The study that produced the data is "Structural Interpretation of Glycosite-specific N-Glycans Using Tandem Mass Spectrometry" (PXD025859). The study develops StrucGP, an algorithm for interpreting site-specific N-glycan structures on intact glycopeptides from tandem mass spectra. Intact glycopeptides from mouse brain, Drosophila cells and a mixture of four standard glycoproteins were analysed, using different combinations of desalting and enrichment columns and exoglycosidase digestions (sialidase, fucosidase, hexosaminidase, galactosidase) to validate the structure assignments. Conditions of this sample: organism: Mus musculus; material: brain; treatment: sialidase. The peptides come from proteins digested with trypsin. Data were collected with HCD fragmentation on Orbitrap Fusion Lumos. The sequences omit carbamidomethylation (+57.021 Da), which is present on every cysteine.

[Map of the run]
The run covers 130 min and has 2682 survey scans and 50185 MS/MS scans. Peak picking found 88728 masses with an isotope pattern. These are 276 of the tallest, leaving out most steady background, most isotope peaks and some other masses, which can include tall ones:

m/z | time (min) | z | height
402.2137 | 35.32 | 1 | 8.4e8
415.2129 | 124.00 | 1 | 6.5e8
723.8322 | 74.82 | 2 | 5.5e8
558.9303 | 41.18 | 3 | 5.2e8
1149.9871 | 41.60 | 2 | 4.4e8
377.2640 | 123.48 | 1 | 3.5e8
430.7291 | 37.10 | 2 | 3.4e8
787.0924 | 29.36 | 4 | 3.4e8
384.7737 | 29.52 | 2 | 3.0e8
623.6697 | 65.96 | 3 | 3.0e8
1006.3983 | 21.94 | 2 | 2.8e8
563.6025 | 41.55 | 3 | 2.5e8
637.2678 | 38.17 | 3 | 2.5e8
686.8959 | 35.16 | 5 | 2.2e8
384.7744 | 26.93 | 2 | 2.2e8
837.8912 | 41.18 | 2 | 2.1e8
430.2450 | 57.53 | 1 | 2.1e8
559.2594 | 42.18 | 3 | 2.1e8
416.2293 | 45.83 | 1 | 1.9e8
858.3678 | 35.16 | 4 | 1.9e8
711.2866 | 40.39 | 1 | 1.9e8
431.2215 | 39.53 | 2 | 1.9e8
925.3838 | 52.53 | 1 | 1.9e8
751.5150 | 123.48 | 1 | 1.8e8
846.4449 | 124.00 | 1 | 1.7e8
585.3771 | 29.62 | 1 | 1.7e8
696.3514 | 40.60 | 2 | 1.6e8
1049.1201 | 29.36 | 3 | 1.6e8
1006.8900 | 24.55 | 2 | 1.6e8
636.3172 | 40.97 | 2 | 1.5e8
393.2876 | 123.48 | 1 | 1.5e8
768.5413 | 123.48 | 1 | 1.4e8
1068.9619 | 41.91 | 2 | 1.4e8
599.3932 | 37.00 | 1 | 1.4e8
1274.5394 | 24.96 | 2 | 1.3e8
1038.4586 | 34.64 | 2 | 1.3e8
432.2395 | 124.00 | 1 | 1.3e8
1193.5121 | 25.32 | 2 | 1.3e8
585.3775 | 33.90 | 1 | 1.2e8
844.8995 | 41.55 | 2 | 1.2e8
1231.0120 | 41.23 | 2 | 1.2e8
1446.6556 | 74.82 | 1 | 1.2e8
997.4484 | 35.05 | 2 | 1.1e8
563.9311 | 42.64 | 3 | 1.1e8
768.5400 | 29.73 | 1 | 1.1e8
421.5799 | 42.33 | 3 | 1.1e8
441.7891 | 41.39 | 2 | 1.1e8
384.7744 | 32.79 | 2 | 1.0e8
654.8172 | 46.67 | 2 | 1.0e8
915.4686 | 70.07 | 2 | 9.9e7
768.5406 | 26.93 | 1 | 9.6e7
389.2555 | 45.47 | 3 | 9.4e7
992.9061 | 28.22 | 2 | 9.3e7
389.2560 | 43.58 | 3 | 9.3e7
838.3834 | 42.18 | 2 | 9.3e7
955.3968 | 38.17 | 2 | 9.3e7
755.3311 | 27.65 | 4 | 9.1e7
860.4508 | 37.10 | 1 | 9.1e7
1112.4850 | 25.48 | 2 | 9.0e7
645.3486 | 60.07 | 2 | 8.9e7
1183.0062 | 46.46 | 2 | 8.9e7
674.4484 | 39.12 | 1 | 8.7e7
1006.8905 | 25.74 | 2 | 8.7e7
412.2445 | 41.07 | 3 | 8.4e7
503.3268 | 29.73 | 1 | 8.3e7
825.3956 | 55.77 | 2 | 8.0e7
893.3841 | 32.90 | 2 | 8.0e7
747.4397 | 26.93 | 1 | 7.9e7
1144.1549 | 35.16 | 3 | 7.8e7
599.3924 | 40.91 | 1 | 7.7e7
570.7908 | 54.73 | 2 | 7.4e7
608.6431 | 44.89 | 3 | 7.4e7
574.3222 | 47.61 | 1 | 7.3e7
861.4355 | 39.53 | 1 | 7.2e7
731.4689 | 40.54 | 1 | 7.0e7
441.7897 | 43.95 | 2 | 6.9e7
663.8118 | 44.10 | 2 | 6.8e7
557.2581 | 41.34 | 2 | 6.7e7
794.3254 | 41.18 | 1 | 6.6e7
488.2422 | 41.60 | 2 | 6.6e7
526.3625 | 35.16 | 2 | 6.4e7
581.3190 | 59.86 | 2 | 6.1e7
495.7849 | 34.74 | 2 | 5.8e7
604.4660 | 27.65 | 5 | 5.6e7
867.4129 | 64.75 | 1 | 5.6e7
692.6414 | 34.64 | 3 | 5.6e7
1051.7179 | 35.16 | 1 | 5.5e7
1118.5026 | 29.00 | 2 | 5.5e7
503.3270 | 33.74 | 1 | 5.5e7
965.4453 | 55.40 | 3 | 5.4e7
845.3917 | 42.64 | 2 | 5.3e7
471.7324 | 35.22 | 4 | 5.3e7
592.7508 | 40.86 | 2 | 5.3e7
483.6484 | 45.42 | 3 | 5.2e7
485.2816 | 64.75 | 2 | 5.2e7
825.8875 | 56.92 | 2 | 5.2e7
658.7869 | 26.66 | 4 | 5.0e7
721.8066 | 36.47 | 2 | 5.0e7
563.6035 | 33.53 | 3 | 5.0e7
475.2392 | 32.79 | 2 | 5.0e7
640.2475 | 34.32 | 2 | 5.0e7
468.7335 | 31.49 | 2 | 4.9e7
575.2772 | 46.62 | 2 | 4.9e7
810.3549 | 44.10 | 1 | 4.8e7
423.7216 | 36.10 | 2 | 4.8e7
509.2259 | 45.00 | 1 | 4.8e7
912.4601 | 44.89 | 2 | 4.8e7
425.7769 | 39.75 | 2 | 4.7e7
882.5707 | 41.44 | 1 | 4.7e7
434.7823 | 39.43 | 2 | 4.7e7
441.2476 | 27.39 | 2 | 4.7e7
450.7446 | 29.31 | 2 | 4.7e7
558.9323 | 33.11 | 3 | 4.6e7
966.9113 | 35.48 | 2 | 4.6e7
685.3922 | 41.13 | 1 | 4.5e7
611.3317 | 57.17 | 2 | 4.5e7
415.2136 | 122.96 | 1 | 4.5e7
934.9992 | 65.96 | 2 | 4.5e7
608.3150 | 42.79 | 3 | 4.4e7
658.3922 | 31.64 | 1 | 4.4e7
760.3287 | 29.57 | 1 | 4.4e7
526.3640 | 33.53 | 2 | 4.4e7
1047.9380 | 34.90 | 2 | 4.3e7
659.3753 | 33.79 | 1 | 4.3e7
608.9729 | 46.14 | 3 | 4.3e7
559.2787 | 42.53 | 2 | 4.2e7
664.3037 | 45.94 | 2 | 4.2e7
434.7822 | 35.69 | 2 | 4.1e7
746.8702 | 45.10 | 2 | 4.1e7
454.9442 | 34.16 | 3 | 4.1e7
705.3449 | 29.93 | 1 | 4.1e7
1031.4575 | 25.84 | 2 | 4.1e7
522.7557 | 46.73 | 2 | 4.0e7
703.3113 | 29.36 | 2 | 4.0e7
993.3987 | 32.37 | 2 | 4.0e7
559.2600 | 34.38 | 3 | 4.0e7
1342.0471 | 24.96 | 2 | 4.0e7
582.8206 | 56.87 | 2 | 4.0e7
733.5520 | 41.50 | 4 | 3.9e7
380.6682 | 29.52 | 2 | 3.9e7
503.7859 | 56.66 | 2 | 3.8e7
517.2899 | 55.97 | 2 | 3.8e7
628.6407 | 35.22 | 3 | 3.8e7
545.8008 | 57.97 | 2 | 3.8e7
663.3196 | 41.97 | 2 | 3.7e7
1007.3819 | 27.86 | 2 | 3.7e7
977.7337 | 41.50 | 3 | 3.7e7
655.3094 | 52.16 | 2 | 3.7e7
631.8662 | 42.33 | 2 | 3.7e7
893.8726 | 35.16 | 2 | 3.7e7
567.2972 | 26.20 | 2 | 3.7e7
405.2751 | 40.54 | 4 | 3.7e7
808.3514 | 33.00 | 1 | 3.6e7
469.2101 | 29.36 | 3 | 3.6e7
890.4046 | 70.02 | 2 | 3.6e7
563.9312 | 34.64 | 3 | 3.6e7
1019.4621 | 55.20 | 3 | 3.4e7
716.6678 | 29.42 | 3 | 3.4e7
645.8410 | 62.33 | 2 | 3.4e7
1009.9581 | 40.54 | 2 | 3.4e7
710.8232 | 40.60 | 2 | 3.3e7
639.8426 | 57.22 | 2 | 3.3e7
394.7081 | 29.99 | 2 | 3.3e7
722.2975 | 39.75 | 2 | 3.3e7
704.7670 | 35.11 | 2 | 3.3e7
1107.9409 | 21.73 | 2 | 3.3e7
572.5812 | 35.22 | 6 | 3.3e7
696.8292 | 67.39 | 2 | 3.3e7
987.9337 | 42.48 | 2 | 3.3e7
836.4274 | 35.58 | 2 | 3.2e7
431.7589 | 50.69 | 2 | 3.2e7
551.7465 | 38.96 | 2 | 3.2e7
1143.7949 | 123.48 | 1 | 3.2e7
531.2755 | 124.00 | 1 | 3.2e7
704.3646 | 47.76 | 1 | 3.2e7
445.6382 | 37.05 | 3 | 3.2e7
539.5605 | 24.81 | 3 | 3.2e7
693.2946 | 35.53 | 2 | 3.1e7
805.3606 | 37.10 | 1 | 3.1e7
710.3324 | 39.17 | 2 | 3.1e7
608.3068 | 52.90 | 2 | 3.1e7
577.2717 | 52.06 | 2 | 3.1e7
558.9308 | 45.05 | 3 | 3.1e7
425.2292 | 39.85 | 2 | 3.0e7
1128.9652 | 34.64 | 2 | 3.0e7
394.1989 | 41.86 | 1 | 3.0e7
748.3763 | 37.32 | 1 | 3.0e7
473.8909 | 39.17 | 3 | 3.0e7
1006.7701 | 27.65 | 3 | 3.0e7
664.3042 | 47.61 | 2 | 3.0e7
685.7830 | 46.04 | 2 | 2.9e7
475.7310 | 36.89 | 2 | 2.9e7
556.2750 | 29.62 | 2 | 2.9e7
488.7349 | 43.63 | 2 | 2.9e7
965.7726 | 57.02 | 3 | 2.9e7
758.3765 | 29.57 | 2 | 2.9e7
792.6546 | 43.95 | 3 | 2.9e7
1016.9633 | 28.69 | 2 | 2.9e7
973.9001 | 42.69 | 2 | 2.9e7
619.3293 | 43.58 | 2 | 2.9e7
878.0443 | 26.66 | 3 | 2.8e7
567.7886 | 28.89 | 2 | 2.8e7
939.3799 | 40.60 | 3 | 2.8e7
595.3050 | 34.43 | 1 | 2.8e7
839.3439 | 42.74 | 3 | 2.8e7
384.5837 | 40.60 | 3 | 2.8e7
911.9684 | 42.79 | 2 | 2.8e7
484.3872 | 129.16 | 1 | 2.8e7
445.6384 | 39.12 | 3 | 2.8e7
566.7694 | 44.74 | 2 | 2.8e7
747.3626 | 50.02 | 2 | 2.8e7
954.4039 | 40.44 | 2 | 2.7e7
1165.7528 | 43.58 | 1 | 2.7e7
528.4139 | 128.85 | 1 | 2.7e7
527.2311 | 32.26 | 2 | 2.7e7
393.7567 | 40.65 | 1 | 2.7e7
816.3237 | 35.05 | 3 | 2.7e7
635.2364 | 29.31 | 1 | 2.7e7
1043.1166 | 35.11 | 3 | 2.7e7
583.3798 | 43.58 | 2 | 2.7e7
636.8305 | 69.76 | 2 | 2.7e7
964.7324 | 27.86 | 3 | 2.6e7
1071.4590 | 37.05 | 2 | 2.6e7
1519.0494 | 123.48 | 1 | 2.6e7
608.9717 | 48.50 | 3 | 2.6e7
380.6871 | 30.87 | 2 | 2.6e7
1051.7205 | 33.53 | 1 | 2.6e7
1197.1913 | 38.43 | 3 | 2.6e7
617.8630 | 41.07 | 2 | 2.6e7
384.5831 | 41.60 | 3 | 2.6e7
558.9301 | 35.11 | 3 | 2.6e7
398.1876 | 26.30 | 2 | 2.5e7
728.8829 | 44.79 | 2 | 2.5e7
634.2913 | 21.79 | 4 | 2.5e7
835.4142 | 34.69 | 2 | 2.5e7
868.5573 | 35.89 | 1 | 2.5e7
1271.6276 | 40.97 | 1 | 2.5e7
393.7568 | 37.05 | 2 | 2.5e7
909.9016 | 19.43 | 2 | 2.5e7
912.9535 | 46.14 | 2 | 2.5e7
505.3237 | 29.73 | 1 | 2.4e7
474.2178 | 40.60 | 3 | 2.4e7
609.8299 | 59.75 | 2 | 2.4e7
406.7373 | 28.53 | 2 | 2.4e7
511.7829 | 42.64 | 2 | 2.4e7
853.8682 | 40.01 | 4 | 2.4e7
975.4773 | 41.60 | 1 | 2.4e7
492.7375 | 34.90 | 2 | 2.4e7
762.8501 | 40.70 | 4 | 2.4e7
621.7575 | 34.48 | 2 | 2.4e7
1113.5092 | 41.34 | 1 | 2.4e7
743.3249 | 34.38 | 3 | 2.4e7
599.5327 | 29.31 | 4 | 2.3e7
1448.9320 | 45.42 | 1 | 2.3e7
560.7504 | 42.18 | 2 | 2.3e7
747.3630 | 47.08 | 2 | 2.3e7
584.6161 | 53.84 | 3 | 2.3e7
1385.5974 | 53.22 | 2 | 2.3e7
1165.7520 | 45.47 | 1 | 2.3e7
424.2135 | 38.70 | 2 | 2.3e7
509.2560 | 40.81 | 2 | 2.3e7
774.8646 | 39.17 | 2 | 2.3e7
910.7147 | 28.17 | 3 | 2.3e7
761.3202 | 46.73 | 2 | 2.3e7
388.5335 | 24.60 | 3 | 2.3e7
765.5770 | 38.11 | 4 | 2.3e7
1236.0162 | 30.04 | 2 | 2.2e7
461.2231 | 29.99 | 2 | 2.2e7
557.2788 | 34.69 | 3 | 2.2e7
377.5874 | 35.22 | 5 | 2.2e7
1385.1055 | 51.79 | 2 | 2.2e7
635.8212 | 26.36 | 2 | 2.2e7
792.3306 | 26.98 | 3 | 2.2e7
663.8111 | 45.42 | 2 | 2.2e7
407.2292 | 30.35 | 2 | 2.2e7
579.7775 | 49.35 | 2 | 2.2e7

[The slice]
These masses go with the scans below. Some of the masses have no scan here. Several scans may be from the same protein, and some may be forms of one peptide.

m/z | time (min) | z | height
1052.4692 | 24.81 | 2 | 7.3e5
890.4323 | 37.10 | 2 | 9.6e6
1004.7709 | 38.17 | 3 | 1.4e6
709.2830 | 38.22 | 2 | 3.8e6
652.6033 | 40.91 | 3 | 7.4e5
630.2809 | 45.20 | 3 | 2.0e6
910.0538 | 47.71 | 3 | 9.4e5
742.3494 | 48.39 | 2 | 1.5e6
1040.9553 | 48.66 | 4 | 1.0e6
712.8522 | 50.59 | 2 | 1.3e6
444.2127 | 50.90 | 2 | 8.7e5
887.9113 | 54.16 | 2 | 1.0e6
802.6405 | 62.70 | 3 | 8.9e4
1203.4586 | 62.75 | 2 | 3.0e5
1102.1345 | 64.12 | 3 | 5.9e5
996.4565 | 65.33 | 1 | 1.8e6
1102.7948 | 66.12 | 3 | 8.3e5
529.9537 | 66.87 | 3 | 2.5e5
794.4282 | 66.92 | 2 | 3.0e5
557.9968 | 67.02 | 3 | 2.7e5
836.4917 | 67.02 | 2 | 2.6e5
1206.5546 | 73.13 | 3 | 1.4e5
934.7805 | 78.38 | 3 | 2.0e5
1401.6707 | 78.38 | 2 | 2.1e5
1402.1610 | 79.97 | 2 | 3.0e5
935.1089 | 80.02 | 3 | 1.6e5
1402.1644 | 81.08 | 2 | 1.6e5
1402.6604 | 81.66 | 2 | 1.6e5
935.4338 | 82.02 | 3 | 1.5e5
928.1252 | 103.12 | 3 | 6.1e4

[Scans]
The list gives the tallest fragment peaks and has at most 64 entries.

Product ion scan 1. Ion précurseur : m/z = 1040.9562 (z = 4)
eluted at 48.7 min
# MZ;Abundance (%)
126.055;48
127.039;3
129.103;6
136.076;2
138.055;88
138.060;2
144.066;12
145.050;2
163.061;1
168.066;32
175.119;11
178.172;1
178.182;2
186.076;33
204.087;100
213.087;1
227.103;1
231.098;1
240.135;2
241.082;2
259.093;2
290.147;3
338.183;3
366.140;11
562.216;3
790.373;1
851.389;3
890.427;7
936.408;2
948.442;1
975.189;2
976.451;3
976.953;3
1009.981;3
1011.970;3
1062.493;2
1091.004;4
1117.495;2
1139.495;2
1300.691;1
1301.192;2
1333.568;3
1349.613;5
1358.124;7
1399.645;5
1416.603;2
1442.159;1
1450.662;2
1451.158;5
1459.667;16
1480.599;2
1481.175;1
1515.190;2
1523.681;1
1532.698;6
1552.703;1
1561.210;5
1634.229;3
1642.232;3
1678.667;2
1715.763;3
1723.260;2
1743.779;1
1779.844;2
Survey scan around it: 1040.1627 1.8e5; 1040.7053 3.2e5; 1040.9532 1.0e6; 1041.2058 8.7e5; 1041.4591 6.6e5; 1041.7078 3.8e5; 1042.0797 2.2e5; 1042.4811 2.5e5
Rank 1: IGSYN(HexNAc4Hex3Fuc1)GTAGDSLSYHQGRPFSTEDR at M+1 (0.90)
Protein: Tenascin-R (Tnr, Q8BYI9)
What each peak is: imm(Y) at 136.076, oxonium HexNAc fragment at 138.055, oxonium HexNAc fragment at 144.066, oxonium HexNAc-2H2O at 168.066, y1 at 175.119, oxonium HexNAc-H2O at 186.076, oxonium HexNAc at 204.087, internal TE-H2O at 213.087, internal TE at 231.098, b3-H2O at 240.135, y2 at 290.147, oxonium HexHexNAc at 366.140, y13²⁺ at 790.373, y7 at 851.389, y15²⁺ at 890.427, b10 at 936.408, y17²⁺ at 976.451, y17²⁺ isotope at 976.953, y18²⁺ at 1011.970, y19²⁺ at 1062.493, y20²⁺ at 1091.004, Y0²⁺ at 1358.124, Y1²⁺ at 1459.667, b15 at 1523.681, Y1+Fuc²⁺ at 1532.698, Y2²⁺ at 1561.210, Y2+Fuc²⁺ at 1634.229, Y3²⁺ at 1642.232, Y4²⁺ at 1723.260, y15 at 1779.844

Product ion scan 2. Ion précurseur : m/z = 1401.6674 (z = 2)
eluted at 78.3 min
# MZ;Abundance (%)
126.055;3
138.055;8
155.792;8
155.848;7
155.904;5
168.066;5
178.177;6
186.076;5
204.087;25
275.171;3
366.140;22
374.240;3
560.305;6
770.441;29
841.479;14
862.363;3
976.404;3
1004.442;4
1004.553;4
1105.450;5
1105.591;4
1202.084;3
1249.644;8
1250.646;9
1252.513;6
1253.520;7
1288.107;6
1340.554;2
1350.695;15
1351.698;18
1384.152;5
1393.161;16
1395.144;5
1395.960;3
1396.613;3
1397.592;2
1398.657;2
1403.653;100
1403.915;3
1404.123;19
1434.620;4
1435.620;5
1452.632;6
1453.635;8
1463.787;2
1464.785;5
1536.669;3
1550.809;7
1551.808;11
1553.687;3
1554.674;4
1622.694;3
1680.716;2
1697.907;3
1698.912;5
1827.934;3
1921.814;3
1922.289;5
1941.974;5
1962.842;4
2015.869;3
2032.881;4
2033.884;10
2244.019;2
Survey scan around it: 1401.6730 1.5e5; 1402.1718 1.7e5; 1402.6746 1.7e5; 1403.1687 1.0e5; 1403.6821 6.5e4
Rank 1: VEGDTCSLNEFSITGSTYAPIGEVQK (0.99)
Protein: Sarcoplasmic/endoplasmic reticulum calcium ATPase 2 (Atp2a2, O55143)
What each peak is: y2 at 275.171, y3 at 374.240, y5 at 560.305, y7 at 770.441, y8 at 841.479, b8 at 862.363, b9 at 976.404, b10 at 1105.450, y10 at 1105.591, y12 at 1249.644, y12 isotope at 1250.646, b11 at 1252.513, b11 isotope at 1253.520, y13 at 1350.695, y13 isotope at 1351.698, p-NH3²⁺ at 1393.161, b13-H2O at 1434.620, b13-H2O isotope at 1435.620, b13 at 1452.632, b13 isotope at 1453.635, y14 at 1463.787, y15 at 1550.809, y15 isotope at 1551.808, b14 at 1553.687, b16-NH3 at 1680.716, b19-NH3 at 2015.869, b19 at 2032.881

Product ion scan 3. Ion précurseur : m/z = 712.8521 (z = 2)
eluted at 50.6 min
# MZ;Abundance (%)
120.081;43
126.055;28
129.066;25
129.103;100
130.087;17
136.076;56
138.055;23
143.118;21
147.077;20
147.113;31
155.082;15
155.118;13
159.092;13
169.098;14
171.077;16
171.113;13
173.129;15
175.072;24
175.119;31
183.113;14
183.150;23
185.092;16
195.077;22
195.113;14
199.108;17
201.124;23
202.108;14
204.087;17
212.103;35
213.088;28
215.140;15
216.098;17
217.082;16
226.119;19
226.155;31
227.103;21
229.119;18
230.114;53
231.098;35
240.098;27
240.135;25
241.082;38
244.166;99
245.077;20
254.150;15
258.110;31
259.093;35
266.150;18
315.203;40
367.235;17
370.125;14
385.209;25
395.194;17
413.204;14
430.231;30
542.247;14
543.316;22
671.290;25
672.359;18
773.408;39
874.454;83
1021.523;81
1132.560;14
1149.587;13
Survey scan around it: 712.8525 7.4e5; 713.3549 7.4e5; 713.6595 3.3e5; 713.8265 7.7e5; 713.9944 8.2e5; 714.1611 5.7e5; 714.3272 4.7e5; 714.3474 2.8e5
Rank 1: SSTQFTTEIDAPK (0.99)
Protein: Tenascin-R (Tnr, Q8BYI9)
What each peak is: imm(F) at 120.081, y1-H2O at 129.103, y1-NH3 at 130.087, a2 at 147.077, y1 at 147.113, b2 at 175.072, y2-H2O at 226.155, y2 at 244.166, b3-H2O at 258.110, y3 at 315.203, y4-NH3 at 413.204, y4 at 430.231, y5 at 543.316, y6 at 672.359, y7 at 773.408, y8 at 874.454, y9 at 1021.523, y10-NH3 at 1132.560, y10 at 1149.587

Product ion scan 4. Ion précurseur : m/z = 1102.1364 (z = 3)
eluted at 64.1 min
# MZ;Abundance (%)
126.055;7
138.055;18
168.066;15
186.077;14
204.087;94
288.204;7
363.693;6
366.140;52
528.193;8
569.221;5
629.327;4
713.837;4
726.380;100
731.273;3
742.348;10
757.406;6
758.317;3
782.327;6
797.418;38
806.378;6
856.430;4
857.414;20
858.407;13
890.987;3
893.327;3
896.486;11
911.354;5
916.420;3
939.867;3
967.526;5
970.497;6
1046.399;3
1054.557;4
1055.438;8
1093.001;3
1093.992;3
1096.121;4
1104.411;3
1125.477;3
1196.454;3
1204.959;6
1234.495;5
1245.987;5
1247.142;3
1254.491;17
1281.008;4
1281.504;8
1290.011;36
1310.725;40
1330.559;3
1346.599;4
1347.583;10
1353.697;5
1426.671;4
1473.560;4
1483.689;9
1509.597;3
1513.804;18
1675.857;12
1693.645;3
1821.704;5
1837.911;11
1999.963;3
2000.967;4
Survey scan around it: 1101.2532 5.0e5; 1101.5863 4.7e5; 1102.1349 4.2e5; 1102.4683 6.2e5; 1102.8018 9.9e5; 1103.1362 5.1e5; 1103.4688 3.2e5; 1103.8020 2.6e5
Rank 1: GHCQEGLCICEEGYQGPDCSAVAPPEDLR (0.90)
Protein: Tenascin-R (Tnr, Q8BYI9)
What each peak is: y2 at 288.204, y6²⁺ at 363.693, y5 at 629.327, y13²⁺ at 713.837, y6 at 726.380, y14²⁺ at 742.348, b7 at 782.327, y7 at 797.418, y15²⁺ at 806.378, y8 at 896.486, b15²⁺ at 911.354, y17²⁺ at 916.420, b16²⁺ at 939.867, y9 at 967.526, y10 at 1054.557, b9 at 1055.438, p-H2O³⁺ at 1096.121, y20²⁺ at 1125.477, b21-NH3²⁺ at 1196.454, b21²⁺ at 1204.959, b22-NH3²⁺ at 1245.987, b22²⁺ at 1254.491, b23-H2O²⁺ at 1281.008, b23-NH3²⁺ at 1281.504, b23²⁺ at 1290.011, y13 at 1426.671, b12 at 1473.560, y14 at 1483.689, b14 at 1693.645, b15 at 1821.704

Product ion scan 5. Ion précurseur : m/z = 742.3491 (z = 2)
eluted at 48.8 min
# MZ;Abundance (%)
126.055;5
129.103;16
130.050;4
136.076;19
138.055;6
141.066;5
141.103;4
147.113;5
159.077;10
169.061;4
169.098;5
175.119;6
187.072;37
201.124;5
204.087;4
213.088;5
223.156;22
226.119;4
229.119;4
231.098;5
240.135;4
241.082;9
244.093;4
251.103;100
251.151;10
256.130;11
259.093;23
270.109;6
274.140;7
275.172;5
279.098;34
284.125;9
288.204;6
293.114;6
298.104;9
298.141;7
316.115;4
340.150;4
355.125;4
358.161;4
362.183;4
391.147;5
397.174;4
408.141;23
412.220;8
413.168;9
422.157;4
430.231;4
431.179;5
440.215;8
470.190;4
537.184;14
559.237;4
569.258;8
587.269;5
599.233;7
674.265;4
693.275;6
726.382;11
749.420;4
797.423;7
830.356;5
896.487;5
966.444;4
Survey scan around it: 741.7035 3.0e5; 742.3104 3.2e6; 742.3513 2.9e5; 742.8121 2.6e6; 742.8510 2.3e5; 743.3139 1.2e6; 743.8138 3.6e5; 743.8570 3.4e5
Relative to scan 4, this peptide measures about 1820.70 Da lighter. Recurring here: scan 4's y2, y6, y7 and y8.
Rank 1: GPDCSAVAPPEDLR (0.70) or another sequence or form (0.30)
Protein: Tenascin-R (Tnr, Q8BYI9), if the peptide is right
What each peak is: y1 at 175.119, b3 at 270.109, y2 at 288.204, y6 at 726.382, y7 at 797.423, y8 at 896.487

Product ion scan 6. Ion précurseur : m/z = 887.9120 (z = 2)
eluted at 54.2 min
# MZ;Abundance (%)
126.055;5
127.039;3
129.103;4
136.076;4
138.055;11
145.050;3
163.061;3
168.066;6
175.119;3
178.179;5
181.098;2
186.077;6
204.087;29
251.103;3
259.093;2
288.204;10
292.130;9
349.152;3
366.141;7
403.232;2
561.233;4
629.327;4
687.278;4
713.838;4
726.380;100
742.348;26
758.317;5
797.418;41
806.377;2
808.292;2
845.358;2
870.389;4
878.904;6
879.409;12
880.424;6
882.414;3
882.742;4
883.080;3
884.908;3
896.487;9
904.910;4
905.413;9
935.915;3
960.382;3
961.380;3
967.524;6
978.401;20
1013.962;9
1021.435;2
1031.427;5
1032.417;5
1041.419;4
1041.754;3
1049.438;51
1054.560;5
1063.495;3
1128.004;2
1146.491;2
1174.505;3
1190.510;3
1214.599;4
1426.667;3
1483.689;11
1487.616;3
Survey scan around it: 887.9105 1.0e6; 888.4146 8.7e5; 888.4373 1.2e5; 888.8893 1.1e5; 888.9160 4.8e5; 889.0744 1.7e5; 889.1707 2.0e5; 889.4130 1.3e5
Against scan 4, the neutral mass is about 1529.58 Da lighter. Recurring here: that scan's y8, y9, y10, y13, y13²⁺, y14, y14²⁺ and y15²⁺. Moved by the same mass: that scan's b15 to 292.130 (b2 here).
Rank 1: YQGPDCSAVAPPEDLR (0.99)
Protein: Tenascin-R (Tnr, Q8BYI9)
What each peak is: imm(Y) at 136.076, y1 at 175.119, y2 at 288.204, b2 at 292.130, b3 at 349.152, y3 at 403.232, b5 at 561.233, y5 at 629.327, y13²⁺ at 713.838, y6 at 726.380, y14²⁺ at 742.348, y7 at 797.418, y15²⁺ at 806.377, b7 at 808.292, p-H2O²⁺ at 878.904, p-H2O²⁺ isotope at 879.409, y8 at 896.487, b9-H2O at 960.382, b9-NH3 at 961.380, y9 at 967.524, b9 at 978.401, b10-H2O at 1031.427, b10-NH3 at 1032.417, b10 at 1049.438, y10 at 1054.560, b11 at 1146.491, y13 at 1426.667, y14 at 1483.689, b14 at 1487.616

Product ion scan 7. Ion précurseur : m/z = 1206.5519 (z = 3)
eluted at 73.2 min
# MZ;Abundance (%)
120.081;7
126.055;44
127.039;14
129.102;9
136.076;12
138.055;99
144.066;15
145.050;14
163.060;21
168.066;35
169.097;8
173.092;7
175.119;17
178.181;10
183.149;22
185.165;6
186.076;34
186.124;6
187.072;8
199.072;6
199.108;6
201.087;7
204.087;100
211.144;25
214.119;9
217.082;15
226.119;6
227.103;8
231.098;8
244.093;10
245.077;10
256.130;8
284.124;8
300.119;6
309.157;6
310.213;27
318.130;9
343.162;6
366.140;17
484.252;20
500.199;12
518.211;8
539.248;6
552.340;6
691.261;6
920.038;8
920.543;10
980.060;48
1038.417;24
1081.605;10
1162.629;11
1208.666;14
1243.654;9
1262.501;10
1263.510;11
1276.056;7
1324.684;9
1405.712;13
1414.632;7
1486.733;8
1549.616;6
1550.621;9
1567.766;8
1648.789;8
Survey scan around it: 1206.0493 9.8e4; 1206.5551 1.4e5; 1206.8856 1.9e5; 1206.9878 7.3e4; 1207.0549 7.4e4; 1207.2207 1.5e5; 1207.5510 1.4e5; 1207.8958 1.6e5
Rank 1: EATDTPIVIQ(deam)PASATETTQLTADSHPSYHTDGFN(deam) (0.30) or EATDTPIVIQPASATETTQ(deam)LTADSHPSYHTDGFN(deam) (0.10) or EATDTPIVIQPASATETTQLTADSHPSYHTDGFN(deam) at M+1 (0.10) or another sequence or form (0.50)
Protein: DnaJ homolog subfamily C member 5 (Dnajc5, P60904), if the peptide is right
What each peak is for the first candidate: imm(F) at 120.081, imm(Y) at 136.076, a2 at 173.092, b2 at 201.087, b3-H2O at 284.124, b5-H2O at 500.199, b5 at 518.211, y6 at 691.261, y9 at 1038.417, y11 at 1262.501, y11 isotope at 1263.510, b13 at 1324.684, y14 at 1549.616, y14 isotope at 1550.621

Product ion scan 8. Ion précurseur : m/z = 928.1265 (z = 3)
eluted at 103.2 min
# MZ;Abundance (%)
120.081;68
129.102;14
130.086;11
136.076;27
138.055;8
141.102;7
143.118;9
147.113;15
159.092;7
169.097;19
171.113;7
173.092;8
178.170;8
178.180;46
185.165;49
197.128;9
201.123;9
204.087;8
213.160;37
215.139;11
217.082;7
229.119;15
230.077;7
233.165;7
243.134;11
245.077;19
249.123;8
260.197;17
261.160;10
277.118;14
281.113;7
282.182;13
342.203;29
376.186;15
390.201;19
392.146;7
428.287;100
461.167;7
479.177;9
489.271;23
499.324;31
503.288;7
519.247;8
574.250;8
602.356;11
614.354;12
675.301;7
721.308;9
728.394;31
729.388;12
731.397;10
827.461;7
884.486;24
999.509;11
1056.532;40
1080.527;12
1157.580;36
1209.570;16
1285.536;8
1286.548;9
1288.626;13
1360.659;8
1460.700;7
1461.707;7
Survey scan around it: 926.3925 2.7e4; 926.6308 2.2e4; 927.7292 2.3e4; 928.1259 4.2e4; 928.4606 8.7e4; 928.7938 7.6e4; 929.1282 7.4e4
Rank 1: IVEFLQ(deam)SFDEITAMTGDGVNDAPALK (0.99)
Protein: Sarcoplasmic/endoplasmic reticulum calcium ATPase 2 (Atp2a2, O55143) (or a close relative)
What each peak is: imm(F) at 120.081, y1-H2O at 129.102, y1-NH3 at 130.086, internal AP-CO at 141.102, y1 at 147.113, internal AP at 169.097, internal TA at 173.092, a2 at 185.165, internal IT-H2O at 197.128, internal VE-CO at 201.123, b2 at 213.160, internal IT at 215.139, internal Q(deam)S at 217.082, internal VE at 229.119, internal ND at 230.077, internal FL-CO at 233.165, internal LQ(deam) at 243.134, internal DE at 245.077, internal EF-CO at 249.123, y2 at 260.197, internal FL at 261.160, internal EF at 277.118, internal PAL at 282.182, b3 at 342.203, internal VEF at 376.186, internal EFL at 390.201, internal FDE at 392.146, y4 at 428.287, internal Q(deam)SFD at 479.177, b4 at 489.271, y5 at 499.324, internal EFLQ(deam) at 519.247, b5 at 602.356, y6 at 614.354, y7 at 728.394, b6 at 731.397, y8 at 827.461, y9 at 884.486, y10 at 999.509, y11 at 1056.532, b9 at 1080.527, y12 at 1157.580, b10 at 1209.570, y13 at 1288.626, y15 at 1460.700, y15 isotope at 1461.707

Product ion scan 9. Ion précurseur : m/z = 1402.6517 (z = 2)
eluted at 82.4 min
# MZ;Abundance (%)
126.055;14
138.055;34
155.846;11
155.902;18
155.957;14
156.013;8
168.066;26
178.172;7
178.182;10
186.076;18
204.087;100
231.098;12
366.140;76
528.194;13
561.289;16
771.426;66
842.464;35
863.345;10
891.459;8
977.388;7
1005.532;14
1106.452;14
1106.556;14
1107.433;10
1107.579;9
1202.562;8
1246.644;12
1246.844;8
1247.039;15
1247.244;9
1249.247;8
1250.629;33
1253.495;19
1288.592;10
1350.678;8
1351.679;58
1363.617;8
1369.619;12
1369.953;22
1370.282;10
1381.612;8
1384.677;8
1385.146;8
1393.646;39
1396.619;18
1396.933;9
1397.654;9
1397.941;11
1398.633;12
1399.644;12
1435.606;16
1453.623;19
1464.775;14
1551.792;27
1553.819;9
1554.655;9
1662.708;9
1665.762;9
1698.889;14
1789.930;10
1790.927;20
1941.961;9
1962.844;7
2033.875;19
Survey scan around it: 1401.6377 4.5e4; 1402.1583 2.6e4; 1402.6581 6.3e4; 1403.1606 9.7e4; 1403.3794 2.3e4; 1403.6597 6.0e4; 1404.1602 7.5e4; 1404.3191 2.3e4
Rank 1: unassigned

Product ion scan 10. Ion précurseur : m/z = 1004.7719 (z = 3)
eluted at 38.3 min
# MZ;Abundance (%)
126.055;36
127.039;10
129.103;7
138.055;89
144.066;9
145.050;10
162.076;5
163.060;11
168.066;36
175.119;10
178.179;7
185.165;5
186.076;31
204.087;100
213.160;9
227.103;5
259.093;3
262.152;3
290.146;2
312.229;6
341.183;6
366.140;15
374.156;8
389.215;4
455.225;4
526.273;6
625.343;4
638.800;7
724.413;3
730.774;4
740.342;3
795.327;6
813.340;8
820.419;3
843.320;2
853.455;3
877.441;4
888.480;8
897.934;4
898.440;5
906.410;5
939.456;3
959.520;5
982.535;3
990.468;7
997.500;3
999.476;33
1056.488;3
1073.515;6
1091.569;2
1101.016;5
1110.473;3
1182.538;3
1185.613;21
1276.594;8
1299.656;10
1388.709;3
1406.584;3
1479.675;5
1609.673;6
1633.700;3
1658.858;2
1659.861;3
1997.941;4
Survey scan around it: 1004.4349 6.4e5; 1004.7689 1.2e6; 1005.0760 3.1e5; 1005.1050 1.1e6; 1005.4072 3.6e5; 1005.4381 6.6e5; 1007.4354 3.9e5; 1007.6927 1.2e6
Rank 1: EDNPDKNPEAPLN(HexNAc2Hex5)VSR at M+1 (0.90)
Protein: Semaphorin-7A (Sema7a, Q9QUR8)
What each peak is: oxonium HexNAc fragment at 138.055, oxonium HexNAc fragment at 144.066, oxonium HexNAc-2H2O at 168.066, y1 at 175.119, oxonium HexNAc-H2O at 186.076, oxonium HexNAc at 204.087, internal PE at 227.103, y2 at 262.152, internal PDK at 341.183, oxonium HexHexNAc at 366.140, internal NPDK at 455.225, b7-H2O at 795.327, b7 at 813.340, Y0²⁺ at 897.934, Y0²⁺ isotope at 898.440, y9 at 982.535, Y1²⁺ at 999.476, Y2²⁺ at 1101.016, b10 at 1110.473, Y1 at 1997.941

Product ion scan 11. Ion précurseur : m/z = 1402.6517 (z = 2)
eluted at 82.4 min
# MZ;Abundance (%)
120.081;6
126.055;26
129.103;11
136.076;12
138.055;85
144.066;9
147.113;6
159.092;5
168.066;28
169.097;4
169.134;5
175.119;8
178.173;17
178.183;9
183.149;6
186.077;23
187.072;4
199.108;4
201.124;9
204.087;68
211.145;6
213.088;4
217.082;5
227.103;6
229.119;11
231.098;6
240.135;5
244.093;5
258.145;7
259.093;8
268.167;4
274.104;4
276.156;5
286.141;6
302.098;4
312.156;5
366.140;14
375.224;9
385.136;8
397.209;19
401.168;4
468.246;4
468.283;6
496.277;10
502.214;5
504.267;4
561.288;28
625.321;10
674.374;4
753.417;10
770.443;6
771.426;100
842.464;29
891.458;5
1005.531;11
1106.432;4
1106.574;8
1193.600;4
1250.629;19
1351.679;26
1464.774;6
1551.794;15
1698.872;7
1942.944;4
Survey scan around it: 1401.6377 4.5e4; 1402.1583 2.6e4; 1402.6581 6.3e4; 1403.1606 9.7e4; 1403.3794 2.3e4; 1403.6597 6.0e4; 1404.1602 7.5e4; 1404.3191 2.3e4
Rank 1: VEGDTCSLN(deam)EFSITGSTYAPIGEVQ(deam)K (0.95)
Protein: Sarcoplasmic/endoplasmic reticulum calcium ATPase 2 (Atp2a2, O55143)
What each peak is: imm(F) at 120.081, y1-H2O at 129.103, imm(Y) at 136.076, y1 at 147.113, internal AP at 169.097, internal PI-CO at 183.149, internal EG at 187.072, a2 at 201.124, internal PI at 211.145, internal DT at 217.082, b2 at 229.119, a3 at 258.145, internal PIG at 268.167, internal GDT at 274.104, y2 at 276.156, b3 at 286.141, internal EGD at 302.098, y3 at 375.224, internal PIGE at 397.209, b4 at 401.168, internal PIGEV at 496.277, b5 at 502.214, y4 at 504.267, y5 at 561.288, internal PIGEVQ(deam) at 625.321, y6 at 674.374, y7-H2O at 753.417, y7 at 771.426, y8 at 842.464, y9 at 1005.531, b10 at 1106.432, y10 at 1106.574, y11 at 1193.600, y12 at 1250.629, y13 at 1351.679, y14 at 1464.774, y15 at 1551.794, y16 at 1698.872, y18 at 1942.944

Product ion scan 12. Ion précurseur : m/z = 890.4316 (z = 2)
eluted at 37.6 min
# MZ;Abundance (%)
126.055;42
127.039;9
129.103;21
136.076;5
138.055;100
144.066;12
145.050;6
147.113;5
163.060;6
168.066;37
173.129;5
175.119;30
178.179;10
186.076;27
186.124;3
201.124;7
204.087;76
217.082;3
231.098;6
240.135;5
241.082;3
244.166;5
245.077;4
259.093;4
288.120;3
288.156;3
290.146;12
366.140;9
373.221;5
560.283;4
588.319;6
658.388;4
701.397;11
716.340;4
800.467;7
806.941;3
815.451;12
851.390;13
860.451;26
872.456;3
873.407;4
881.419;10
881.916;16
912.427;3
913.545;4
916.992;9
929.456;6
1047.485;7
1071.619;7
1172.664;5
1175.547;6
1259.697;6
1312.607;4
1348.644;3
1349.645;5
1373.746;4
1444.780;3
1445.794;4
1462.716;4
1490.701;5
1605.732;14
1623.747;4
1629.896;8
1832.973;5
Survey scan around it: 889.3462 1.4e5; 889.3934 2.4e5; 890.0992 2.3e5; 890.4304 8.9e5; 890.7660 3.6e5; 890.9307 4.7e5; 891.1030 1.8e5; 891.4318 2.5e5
Rank 1: SLSYHQGRPFSTEDR (0.90)
Protein: Tenascin-R (Tnr, Q8BYI9)
What each peak is: imm(Y) at 136.076, a2 at 173.129, y1 at 175.119, b2 at 201.124, b3 at 288.156, y2 at 290.146, b6 at 716.340, y7 at 851.390, p-H2O²⁺ at 881.419, p-NH3²⁺ at 881.916, b8-NH3 at 912.427, b8 at 929.456, y9-NH3 at 1047.485, y10-NH3 at 1175.547, y11-NH3 at 1312.607, a13 at 1462.716, b13 at 1490.701, b14 at 1605.732

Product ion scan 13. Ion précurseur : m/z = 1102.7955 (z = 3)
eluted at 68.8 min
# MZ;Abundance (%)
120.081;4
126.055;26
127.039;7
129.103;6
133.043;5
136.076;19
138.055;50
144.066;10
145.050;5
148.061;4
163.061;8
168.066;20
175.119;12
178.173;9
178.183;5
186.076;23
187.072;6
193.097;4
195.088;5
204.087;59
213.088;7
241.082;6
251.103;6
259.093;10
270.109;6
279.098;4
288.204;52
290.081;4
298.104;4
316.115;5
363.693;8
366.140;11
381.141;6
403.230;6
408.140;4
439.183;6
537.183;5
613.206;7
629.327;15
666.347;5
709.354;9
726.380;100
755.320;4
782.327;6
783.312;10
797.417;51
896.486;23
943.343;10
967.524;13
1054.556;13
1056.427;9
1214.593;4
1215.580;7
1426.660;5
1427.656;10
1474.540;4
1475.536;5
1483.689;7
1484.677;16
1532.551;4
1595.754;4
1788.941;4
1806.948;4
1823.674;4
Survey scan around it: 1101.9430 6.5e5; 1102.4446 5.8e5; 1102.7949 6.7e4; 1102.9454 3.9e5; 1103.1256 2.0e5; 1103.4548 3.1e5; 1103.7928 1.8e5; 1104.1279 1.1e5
Rank 1: GHCQ(deam)EGLCICEEGYQGPDCSAVAPPEDLR at M+1 (0.55) or GHCQ(deam)EGLCICEEGYQ(deam)GPDCSAVAPPEDLR (0.35)
The 1 Da shift has two readings: isotope or deamidation.
Protein: Tenascin-R (Tnr, Q8BYI9)
What each peak is for the first candidate: imm(C(cam)) at 133.043, imm(Y) at 136.076, y1 at 175.119, internal EG at 187.072, b2 at 195.088, internal PD at 213.088, internal Q(deam)E-H2O at 241.082, internal Q(deam)E at 259.093, internal GPD at 270.109, y2 at 288.204, internal CQ(deam) at 290.081, b5-H2O²⁺ at 298.104, internal Q(deam)EG at 316.115, y6²⁺ at 363.693, y3 at 403.230, internal PPED at 439.183, b5 at 613.206, y5 at 629.327, y6-NH3 at 709.354, y6 at 726.380, a7 at 755.320, b7 at 783.312, y7 at 797.417, y8 at 896.486, b8 at 943.343, y9 at 967.524, y10 at 1054.556, b9 at 1056.427, y11 at 1214.593, y13 at 1426.660, y13 isotope at 1427.656, b12 at 1474.540, b12 isotope at 1475.536, y14 at 1483.689

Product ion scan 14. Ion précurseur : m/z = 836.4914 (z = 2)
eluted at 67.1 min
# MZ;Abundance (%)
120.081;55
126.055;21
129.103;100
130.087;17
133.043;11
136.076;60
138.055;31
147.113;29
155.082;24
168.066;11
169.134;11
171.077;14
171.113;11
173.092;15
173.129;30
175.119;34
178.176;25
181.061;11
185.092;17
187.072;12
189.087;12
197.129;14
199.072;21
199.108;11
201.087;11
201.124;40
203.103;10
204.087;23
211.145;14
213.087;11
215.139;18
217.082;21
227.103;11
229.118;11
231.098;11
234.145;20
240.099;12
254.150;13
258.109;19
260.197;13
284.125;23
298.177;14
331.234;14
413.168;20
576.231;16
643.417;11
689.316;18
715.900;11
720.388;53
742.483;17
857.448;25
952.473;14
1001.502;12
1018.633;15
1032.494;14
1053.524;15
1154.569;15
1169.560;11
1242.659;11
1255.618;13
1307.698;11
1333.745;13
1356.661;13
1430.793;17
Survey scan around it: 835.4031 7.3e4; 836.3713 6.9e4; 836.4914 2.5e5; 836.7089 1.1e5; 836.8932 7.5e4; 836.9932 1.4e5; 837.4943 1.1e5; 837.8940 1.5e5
Rank 1: LKPGEEYIVNVVALK (0.99)
Protein: Tenascin-R (Tnr, Q8BYI9)
What each peak is: y1-H2O at 129.103, y1-NH3 at 130.087, imm(Y) at 136.076, y1 at 147.113, y2 at 260.197, y3 at 331.234, y6 at 643.417, y13²⁺ at 715.900, y7 at 742.483, y9 at 1018.633, y12 at 1333.745, y13 at 1430.793

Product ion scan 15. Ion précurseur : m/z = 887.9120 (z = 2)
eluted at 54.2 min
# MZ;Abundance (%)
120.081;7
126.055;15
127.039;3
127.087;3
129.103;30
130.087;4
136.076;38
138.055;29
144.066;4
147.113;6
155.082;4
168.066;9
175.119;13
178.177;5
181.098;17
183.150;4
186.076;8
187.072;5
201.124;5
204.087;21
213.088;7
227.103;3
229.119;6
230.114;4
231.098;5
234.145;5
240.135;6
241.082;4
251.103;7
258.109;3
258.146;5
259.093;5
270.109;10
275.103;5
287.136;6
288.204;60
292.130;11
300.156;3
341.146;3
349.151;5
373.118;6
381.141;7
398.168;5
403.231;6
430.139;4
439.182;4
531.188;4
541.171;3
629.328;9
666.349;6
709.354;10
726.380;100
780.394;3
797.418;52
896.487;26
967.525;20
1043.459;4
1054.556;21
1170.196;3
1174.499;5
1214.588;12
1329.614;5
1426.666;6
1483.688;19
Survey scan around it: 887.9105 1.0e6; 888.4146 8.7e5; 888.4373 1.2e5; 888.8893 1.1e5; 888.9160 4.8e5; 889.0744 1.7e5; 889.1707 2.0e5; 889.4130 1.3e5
The same precursor as scan 6 and at about the same time. Recurring here: scan 6's y5, y6, y7, y8, y9, y10, y13 and y14.
Rank 1: YQGPDCSAVAPPEDLR (0.99)
Protein: Tenascin-R (Tnr, Q8BYI9)
What each peak is: internal GP-CO at 127.087, imm(Y) at 136.076, internal GP at 155.082, y1 at 175.119, internal DL-CO at 201.124, internal PD at 213.088, internal PE at 227.103, internal DL at 229.119, internal SAV-H2O at 240.135, internal SAV at 258.146, internal GPD at 270.109, b2-NH3 at 275.103, y2 at 288.204, b2 at 292.130, b3 at 349.151, internal PDC at 373.118, internal QGPD at 398.168, y3 at 403.231, internal GPDC at 430.139, internal PPED at 439.182, internal PDCSA at 531.188, y5 at 629.328, y6-NH3 at 709.354, y6 at 726.380, y7-NH3 at 780.394, y7 at 797.418, y8 at 896.487, y9 at 967.525, y10 at 1054.556, y11 at 1214.588, y12 at 1329.614, y13 at 1426.666, y14 at 1483.688

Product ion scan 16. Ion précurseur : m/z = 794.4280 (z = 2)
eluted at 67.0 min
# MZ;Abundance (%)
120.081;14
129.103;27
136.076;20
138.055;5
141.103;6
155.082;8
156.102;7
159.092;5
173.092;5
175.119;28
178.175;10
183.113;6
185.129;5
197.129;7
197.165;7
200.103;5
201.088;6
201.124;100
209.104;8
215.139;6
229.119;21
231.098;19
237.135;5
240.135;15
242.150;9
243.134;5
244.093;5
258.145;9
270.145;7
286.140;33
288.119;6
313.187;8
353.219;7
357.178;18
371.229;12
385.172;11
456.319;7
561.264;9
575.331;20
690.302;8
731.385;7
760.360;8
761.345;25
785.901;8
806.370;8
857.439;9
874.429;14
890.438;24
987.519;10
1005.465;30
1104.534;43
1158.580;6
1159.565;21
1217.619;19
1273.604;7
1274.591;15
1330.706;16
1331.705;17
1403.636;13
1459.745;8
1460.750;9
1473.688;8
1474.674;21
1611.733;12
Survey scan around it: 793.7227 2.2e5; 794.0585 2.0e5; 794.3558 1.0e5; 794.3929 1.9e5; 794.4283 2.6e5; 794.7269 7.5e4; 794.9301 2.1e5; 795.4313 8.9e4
Rank 1: KELIVDAEDTWIR (0.99)
Protein: Tenascin-R (Tnr, Q8BYI9)
What each peak is: imm(W) at 159.092, y1 at 175.119, b2-H2O at 240.135, b2 at 258.145, internal VDA at 286.140, b3-H2O at 353.219, b3 at 371.229, y4 at 575.331, y7 at 890.438, y8 at 1005.465, y9 at 1104.534, y10 at 1217.619, y11 at 1330.706, y11 isotope at 1331.705, y12 at 1459.745, y12 isotope at 1460.750

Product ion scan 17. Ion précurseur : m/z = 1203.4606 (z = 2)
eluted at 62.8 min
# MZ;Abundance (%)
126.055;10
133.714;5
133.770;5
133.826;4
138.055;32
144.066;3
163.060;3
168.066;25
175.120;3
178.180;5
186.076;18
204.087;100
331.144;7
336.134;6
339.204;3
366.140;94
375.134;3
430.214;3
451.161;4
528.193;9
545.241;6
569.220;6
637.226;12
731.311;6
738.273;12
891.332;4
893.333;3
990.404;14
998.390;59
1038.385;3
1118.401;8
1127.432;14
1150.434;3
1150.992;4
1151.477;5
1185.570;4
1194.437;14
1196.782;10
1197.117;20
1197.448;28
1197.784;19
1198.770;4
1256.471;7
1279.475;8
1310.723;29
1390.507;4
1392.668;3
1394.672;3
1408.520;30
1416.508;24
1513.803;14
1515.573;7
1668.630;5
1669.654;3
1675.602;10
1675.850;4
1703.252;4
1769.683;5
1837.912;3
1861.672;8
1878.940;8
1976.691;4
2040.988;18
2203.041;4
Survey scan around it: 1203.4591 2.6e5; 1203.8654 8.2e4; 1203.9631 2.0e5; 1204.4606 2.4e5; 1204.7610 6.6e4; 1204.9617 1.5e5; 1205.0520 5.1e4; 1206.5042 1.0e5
Rank 1: GLCVDGECVCEEPYTGEDCR(cit) (0.90)
Protein: Tenascin-R (Tnr, Q8BYI9)
What each peak is: b3 at 331.144, y2 at 336.134, internal CVD at 375.134, b4 at 430.214, y3 at 451.161, b5 at 545.241, y5 at 637.226, b7 at 731.311, y6 at 738.273, b8 at 891.332, b9 at 990.404, y8 at 998.390, y17²⁺ at 1038.385, y18²⁺ at 1118.401, y9 at 1127.432, b10 at 1150.434, y10 at 1256.471, b11 at 1279.475, b12-H2O at 1390.507, b12 at 1408.520, y11 at 1416.508, y12 at 1515.573, b14 at 1668.630, y13 at 1675.602, b15 at 1769.683, y15 at 1861.672, y16 at 1976.691

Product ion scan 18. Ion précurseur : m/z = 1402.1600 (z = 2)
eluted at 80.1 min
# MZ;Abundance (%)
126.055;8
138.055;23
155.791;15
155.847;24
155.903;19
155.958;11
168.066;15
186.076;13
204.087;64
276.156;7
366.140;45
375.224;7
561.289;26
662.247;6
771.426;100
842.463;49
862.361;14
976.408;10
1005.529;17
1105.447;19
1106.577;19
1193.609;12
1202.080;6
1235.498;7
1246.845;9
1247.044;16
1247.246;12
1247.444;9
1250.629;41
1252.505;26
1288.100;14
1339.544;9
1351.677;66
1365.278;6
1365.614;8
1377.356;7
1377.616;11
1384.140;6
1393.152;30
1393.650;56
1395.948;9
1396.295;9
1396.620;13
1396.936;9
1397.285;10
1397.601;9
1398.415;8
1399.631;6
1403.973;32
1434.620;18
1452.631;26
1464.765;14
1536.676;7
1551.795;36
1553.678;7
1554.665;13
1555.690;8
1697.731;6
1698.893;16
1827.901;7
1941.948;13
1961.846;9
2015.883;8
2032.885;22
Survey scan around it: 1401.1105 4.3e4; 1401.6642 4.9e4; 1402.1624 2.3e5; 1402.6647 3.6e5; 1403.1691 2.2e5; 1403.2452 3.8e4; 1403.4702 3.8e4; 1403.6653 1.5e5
Against scan 11, this peptide measures about 0.98 Da lighter. Recurring here: scan 11's y8, y9, y10, y11, y12, y13, y14 and y15. Moved by the same mass: scan 11's b10 to 1105.447, y18 to 1941.948.
Rank 1: VEGDTCSLNEFSITGSTYAPIGEVQ(deam)K (0.99)
Protein: Sarcoplasmic/endoplasmic reticulum calcium ATPase 2 (Atp2a2, O55143)
What each peak is: y2 at 276.156, y3 at 375.224, y5 at 561.289, b6 at 662.247, y7 at 771.426, y8 at 842.463, b8 at 862.361, b9 at 976.408, y9 at 1005.529, b10 at 1105.447, y10 at 1106.577, y11 at 1193.609, y22²⁺ at 1202.080, b11-NH3 at 1235.498, y12 at 1250.629, b11 at 1252.505, y24²⁺ at 1288.100, b12 at 1339.544, y13 at 1351.677, p-H2O²⁺ at 1393.152, p-NH3²⁺ at 1393.650, b13-H2O at 1434.620, b13 at 1452.631, y14 at 1464.765, y15 at 1551.795, b14 at 1553.678, b16 at 1697.731, y17 at 1827.901, y18 at 1941.948, b18 at 1961.846, b19 at 2032.885

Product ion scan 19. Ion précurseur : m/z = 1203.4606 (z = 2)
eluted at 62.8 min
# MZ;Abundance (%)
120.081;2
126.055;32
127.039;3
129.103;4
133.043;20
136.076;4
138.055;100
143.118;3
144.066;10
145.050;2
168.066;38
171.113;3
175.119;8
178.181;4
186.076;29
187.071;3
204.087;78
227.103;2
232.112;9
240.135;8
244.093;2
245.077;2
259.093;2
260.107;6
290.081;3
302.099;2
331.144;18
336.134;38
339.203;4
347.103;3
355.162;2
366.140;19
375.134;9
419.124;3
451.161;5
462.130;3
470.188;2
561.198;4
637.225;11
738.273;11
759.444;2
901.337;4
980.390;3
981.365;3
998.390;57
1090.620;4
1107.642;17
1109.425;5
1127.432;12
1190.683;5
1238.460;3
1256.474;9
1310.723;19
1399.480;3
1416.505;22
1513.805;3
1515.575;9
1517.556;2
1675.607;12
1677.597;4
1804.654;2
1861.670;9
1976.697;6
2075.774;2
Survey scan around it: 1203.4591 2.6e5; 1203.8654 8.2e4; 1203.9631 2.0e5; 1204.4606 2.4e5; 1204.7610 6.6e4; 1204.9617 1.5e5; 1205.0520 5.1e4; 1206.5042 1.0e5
The same neutral mass and time as scan 17, whose y8, y9, y10, y11, y12, y13, y15 and y16 are here too. So it is probably the same peptide, although on its own this scan gives no match.
Rank 1: none found

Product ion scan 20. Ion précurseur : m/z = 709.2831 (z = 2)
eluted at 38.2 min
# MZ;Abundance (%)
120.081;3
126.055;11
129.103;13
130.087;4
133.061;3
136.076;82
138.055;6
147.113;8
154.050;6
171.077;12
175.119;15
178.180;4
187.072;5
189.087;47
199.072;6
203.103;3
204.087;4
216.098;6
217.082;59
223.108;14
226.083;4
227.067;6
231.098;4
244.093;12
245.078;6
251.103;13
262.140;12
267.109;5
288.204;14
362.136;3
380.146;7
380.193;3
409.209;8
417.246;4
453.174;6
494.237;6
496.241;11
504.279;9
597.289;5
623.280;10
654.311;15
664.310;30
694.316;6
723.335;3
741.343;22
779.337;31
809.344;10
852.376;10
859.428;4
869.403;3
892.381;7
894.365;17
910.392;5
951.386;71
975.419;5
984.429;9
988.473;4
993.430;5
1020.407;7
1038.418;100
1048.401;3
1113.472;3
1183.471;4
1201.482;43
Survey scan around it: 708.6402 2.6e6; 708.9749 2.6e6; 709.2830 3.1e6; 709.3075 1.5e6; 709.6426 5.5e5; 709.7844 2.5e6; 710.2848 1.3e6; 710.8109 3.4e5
Rank 1: SEYSGDDCSELR (0.99)
Protein: Tenascin-R (Tnr, Q8BYI9)
What each peak is: imm(Y) at 136.076, y1 at 175.119, a2 at 189.087, b2-H2O at 199.072, b2 at 217.082, internal YS-CO at 223.108, internal YS at 251.103, y2 at 288.204, b3-H2O at 362.136, b3 at 380.146, y3 at 417.246, y4 at 504.279, y5 at 664.310, y6 at 779.337, y7 at 894.365, y8 at 951.386, y9-H2O at 1020.407, y9 at 1038.418, y10-H2O at 1183.471, y10 at 1201.482

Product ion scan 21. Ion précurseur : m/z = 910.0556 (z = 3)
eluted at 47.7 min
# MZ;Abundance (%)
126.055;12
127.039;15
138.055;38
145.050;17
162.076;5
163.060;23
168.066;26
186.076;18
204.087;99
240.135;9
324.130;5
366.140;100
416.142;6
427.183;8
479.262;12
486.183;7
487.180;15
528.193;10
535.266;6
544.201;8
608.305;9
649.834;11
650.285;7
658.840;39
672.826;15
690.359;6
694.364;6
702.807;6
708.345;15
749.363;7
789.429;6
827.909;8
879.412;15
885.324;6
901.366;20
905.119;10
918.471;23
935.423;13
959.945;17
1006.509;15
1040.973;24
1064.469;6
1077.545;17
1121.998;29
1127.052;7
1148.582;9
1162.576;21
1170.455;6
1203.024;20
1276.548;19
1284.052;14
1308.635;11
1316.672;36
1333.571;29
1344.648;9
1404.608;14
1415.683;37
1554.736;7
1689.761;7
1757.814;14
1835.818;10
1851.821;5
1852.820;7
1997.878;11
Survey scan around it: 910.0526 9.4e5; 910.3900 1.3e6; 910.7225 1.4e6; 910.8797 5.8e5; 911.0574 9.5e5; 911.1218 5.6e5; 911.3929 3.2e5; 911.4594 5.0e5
Rank 1: unidentified

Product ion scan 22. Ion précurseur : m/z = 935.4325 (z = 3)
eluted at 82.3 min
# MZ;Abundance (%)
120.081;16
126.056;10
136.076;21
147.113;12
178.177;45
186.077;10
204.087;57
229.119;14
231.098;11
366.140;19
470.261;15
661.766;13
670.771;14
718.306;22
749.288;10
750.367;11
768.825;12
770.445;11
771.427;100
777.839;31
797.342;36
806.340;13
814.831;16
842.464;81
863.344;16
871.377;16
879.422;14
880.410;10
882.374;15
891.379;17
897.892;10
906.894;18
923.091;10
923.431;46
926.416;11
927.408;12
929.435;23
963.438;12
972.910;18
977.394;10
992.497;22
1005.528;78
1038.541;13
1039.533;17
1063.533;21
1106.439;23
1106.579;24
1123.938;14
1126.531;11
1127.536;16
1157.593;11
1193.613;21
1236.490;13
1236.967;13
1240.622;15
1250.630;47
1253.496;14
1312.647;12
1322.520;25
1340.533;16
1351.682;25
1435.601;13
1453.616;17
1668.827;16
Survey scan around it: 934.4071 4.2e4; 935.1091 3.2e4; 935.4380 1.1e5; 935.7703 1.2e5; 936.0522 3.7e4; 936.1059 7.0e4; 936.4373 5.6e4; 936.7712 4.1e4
Same neutral mass as scan 11, at another charge and at about the same time. Recurring here: scan 11's y1, y7, y8, y9, y10, y11, y12 and y13.
Rank 1: VEGDTCSLN(deam)EFSITGSTYAPIGEVQ(deam)K (0.80) or another sequence or form (0.20)
Protein: Sarcoplasmic/endoplasmic reticulum calcium ATPase 2 (Atp2a2, O55143), if the peptide is right
What each peak is: imm(F) at 120.081, imm(Y) at 136.076, y1 at 147.113, b2 at 229.119, b7 at 749.288, y7 at 771.427, y8 at 842.464, p-H2O³⁺ at 929.435, b9 at 977.394, y9 at 1005.528, b10 at 1106.439, y10 at 1106.579, y11 at 1193.613, b11-NH3 at 1236.490, y12 at 1250.630, b11 at 1253.496, b12-H2O at 1322.520, b12 at 1340.533, y13 at 1351.682, b13-H2O at 1435.601, b13 at 1453.616

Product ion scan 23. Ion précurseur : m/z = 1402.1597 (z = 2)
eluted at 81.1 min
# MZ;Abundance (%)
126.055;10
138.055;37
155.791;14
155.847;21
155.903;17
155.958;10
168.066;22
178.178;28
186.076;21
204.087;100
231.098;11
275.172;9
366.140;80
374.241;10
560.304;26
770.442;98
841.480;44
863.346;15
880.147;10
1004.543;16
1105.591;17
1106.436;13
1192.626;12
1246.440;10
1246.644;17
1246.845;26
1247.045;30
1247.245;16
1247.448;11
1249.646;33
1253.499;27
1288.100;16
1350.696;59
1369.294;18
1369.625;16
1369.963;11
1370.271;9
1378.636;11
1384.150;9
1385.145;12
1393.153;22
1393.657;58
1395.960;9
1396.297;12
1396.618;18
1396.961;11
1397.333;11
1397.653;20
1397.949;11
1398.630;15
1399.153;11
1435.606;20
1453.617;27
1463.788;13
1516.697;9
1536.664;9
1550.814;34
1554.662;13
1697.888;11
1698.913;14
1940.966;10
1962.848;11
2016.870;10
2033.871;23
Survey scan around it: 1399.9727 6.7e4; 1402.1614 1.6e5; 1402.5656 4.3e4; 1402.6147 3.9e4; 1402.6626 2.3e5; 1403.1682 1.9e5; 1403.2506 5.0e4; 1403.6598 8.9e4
Rank 1: no confident match

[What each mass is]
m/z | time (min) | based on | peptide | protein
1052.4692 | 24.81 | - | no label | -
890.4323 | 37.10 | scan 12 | SLSYHQGRPFSTEDR | Tnr
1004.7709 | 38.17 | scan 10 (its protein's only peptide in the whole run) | EDNPDKNPEAPLN(HexNAc2Hex5)VSR at M+1 | Sema7a (rests on one peptide)
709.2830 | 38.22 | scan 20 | SEYSGDDCSELR | Tnr
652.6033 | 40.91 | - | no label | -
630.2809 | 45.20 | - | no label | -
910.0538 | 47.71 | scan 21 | no label | -
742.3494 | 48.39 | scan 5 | GPDCSAVAPPEDLR (uncertain) | Tnr, if the peptide is right
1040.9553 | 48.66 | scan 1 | IGSYN(HexNAc4Hex3Fuc1)GTAGDSLSYHQGRPFSTEDR at M+1 | Tnr
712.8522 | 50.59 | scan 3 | SSTQFTTEIDAPK | Tnr
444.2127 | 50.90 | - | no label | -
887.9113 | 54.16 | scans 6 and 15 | YQGPDCSAVAPPEDLR | Tnr
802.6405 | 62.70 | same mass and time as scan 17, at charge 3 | GLCVDGECVCEEPYTGEDCR(cit) | Tnr
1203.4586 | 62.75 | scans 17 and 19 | GLCVDGECVCEEPYTGEDCR(cit) | Tnr
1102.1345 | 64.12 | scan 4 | GHCQEGLCICEEGYQGPDCSAVAPPEDLR | Tnr
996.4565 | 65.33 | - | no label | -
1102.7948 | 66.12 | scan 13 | GHCQ(deam)EGLCICEEGYQGPDCSAVAPPEDLR at M+1 (uncertain) | Tnr
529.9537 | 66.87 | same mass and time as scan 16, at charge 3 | KELIVDAEDTWIR | Tnr
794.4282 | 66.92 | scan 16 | KELIVDAEDTWIR | Tnr
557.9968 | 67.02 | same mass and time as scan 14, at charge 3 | LKPGEEYIVNVVALK | Tnr
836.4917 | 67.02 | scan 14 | LKPGEEYIVNVVALK | Tnr
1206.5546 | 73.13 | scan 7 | EATDTPIVIQ(deam)PASATETTQLTADSHPSYHTDGFN(deam) (only a guess) | Dnajc5, if the peptide is right
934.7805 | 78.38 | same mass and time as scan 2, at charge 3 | VEGDTCSLNEFSITGSTYAPIGEVQK | Atp2a2
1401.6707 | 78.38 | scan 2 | VEGDTCSLNEFSITGSTYAPIGEVQK | Atp2a2
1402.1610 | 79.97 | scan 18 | VEGDTCSLNEFSITGSTYAPIGEVQ(deam)K | Atp2a2
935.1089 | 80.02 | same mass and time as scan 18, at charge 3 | VEGDTCSLNEFSITGSTYAPIGEVQ(deam)K | Atp2a2
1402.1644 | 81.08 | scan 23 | no label | -
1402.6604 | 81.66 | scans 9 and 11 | VEGDTCSLN(deam)EFSITGSTYAPIGEVQ(deam)K | Atp2a2
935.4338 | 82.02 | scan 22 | VEGDTCSLN(deam)EFSITGSTYAPIGEVQ(deam)K (uncertain) | Atp2a2, if the peptide is right
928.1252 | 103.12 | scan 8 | IVEFLQ(deam)SFDEITAMTGDGVNDAPALK | Atp2a2 (or a close relative)

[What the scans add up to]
- Scans 1, 3, 4, 6, 12, 13, 14, 15, 16, 17 and 20: 9 peptides of Tenascin-R (Tnr, Q8BYI9). These scans cover residues 223-234, 243-262, 305-333, 474-488, 586-598, 1083-1095 and 1257-1281 of its 1358 residues. Scan 5 may belong here too.
- Scans 2, 8, 11 and 18: 2 peptides of Sarcoplasmic/endoplasmic reticulum calcium ATPase 2 (Atp2a2, O55143). These scans cover residues 372-397 and 686-711 of its 1044 residues. 1 of the peptides could also come from a close relative. Scan 22 may belong here too.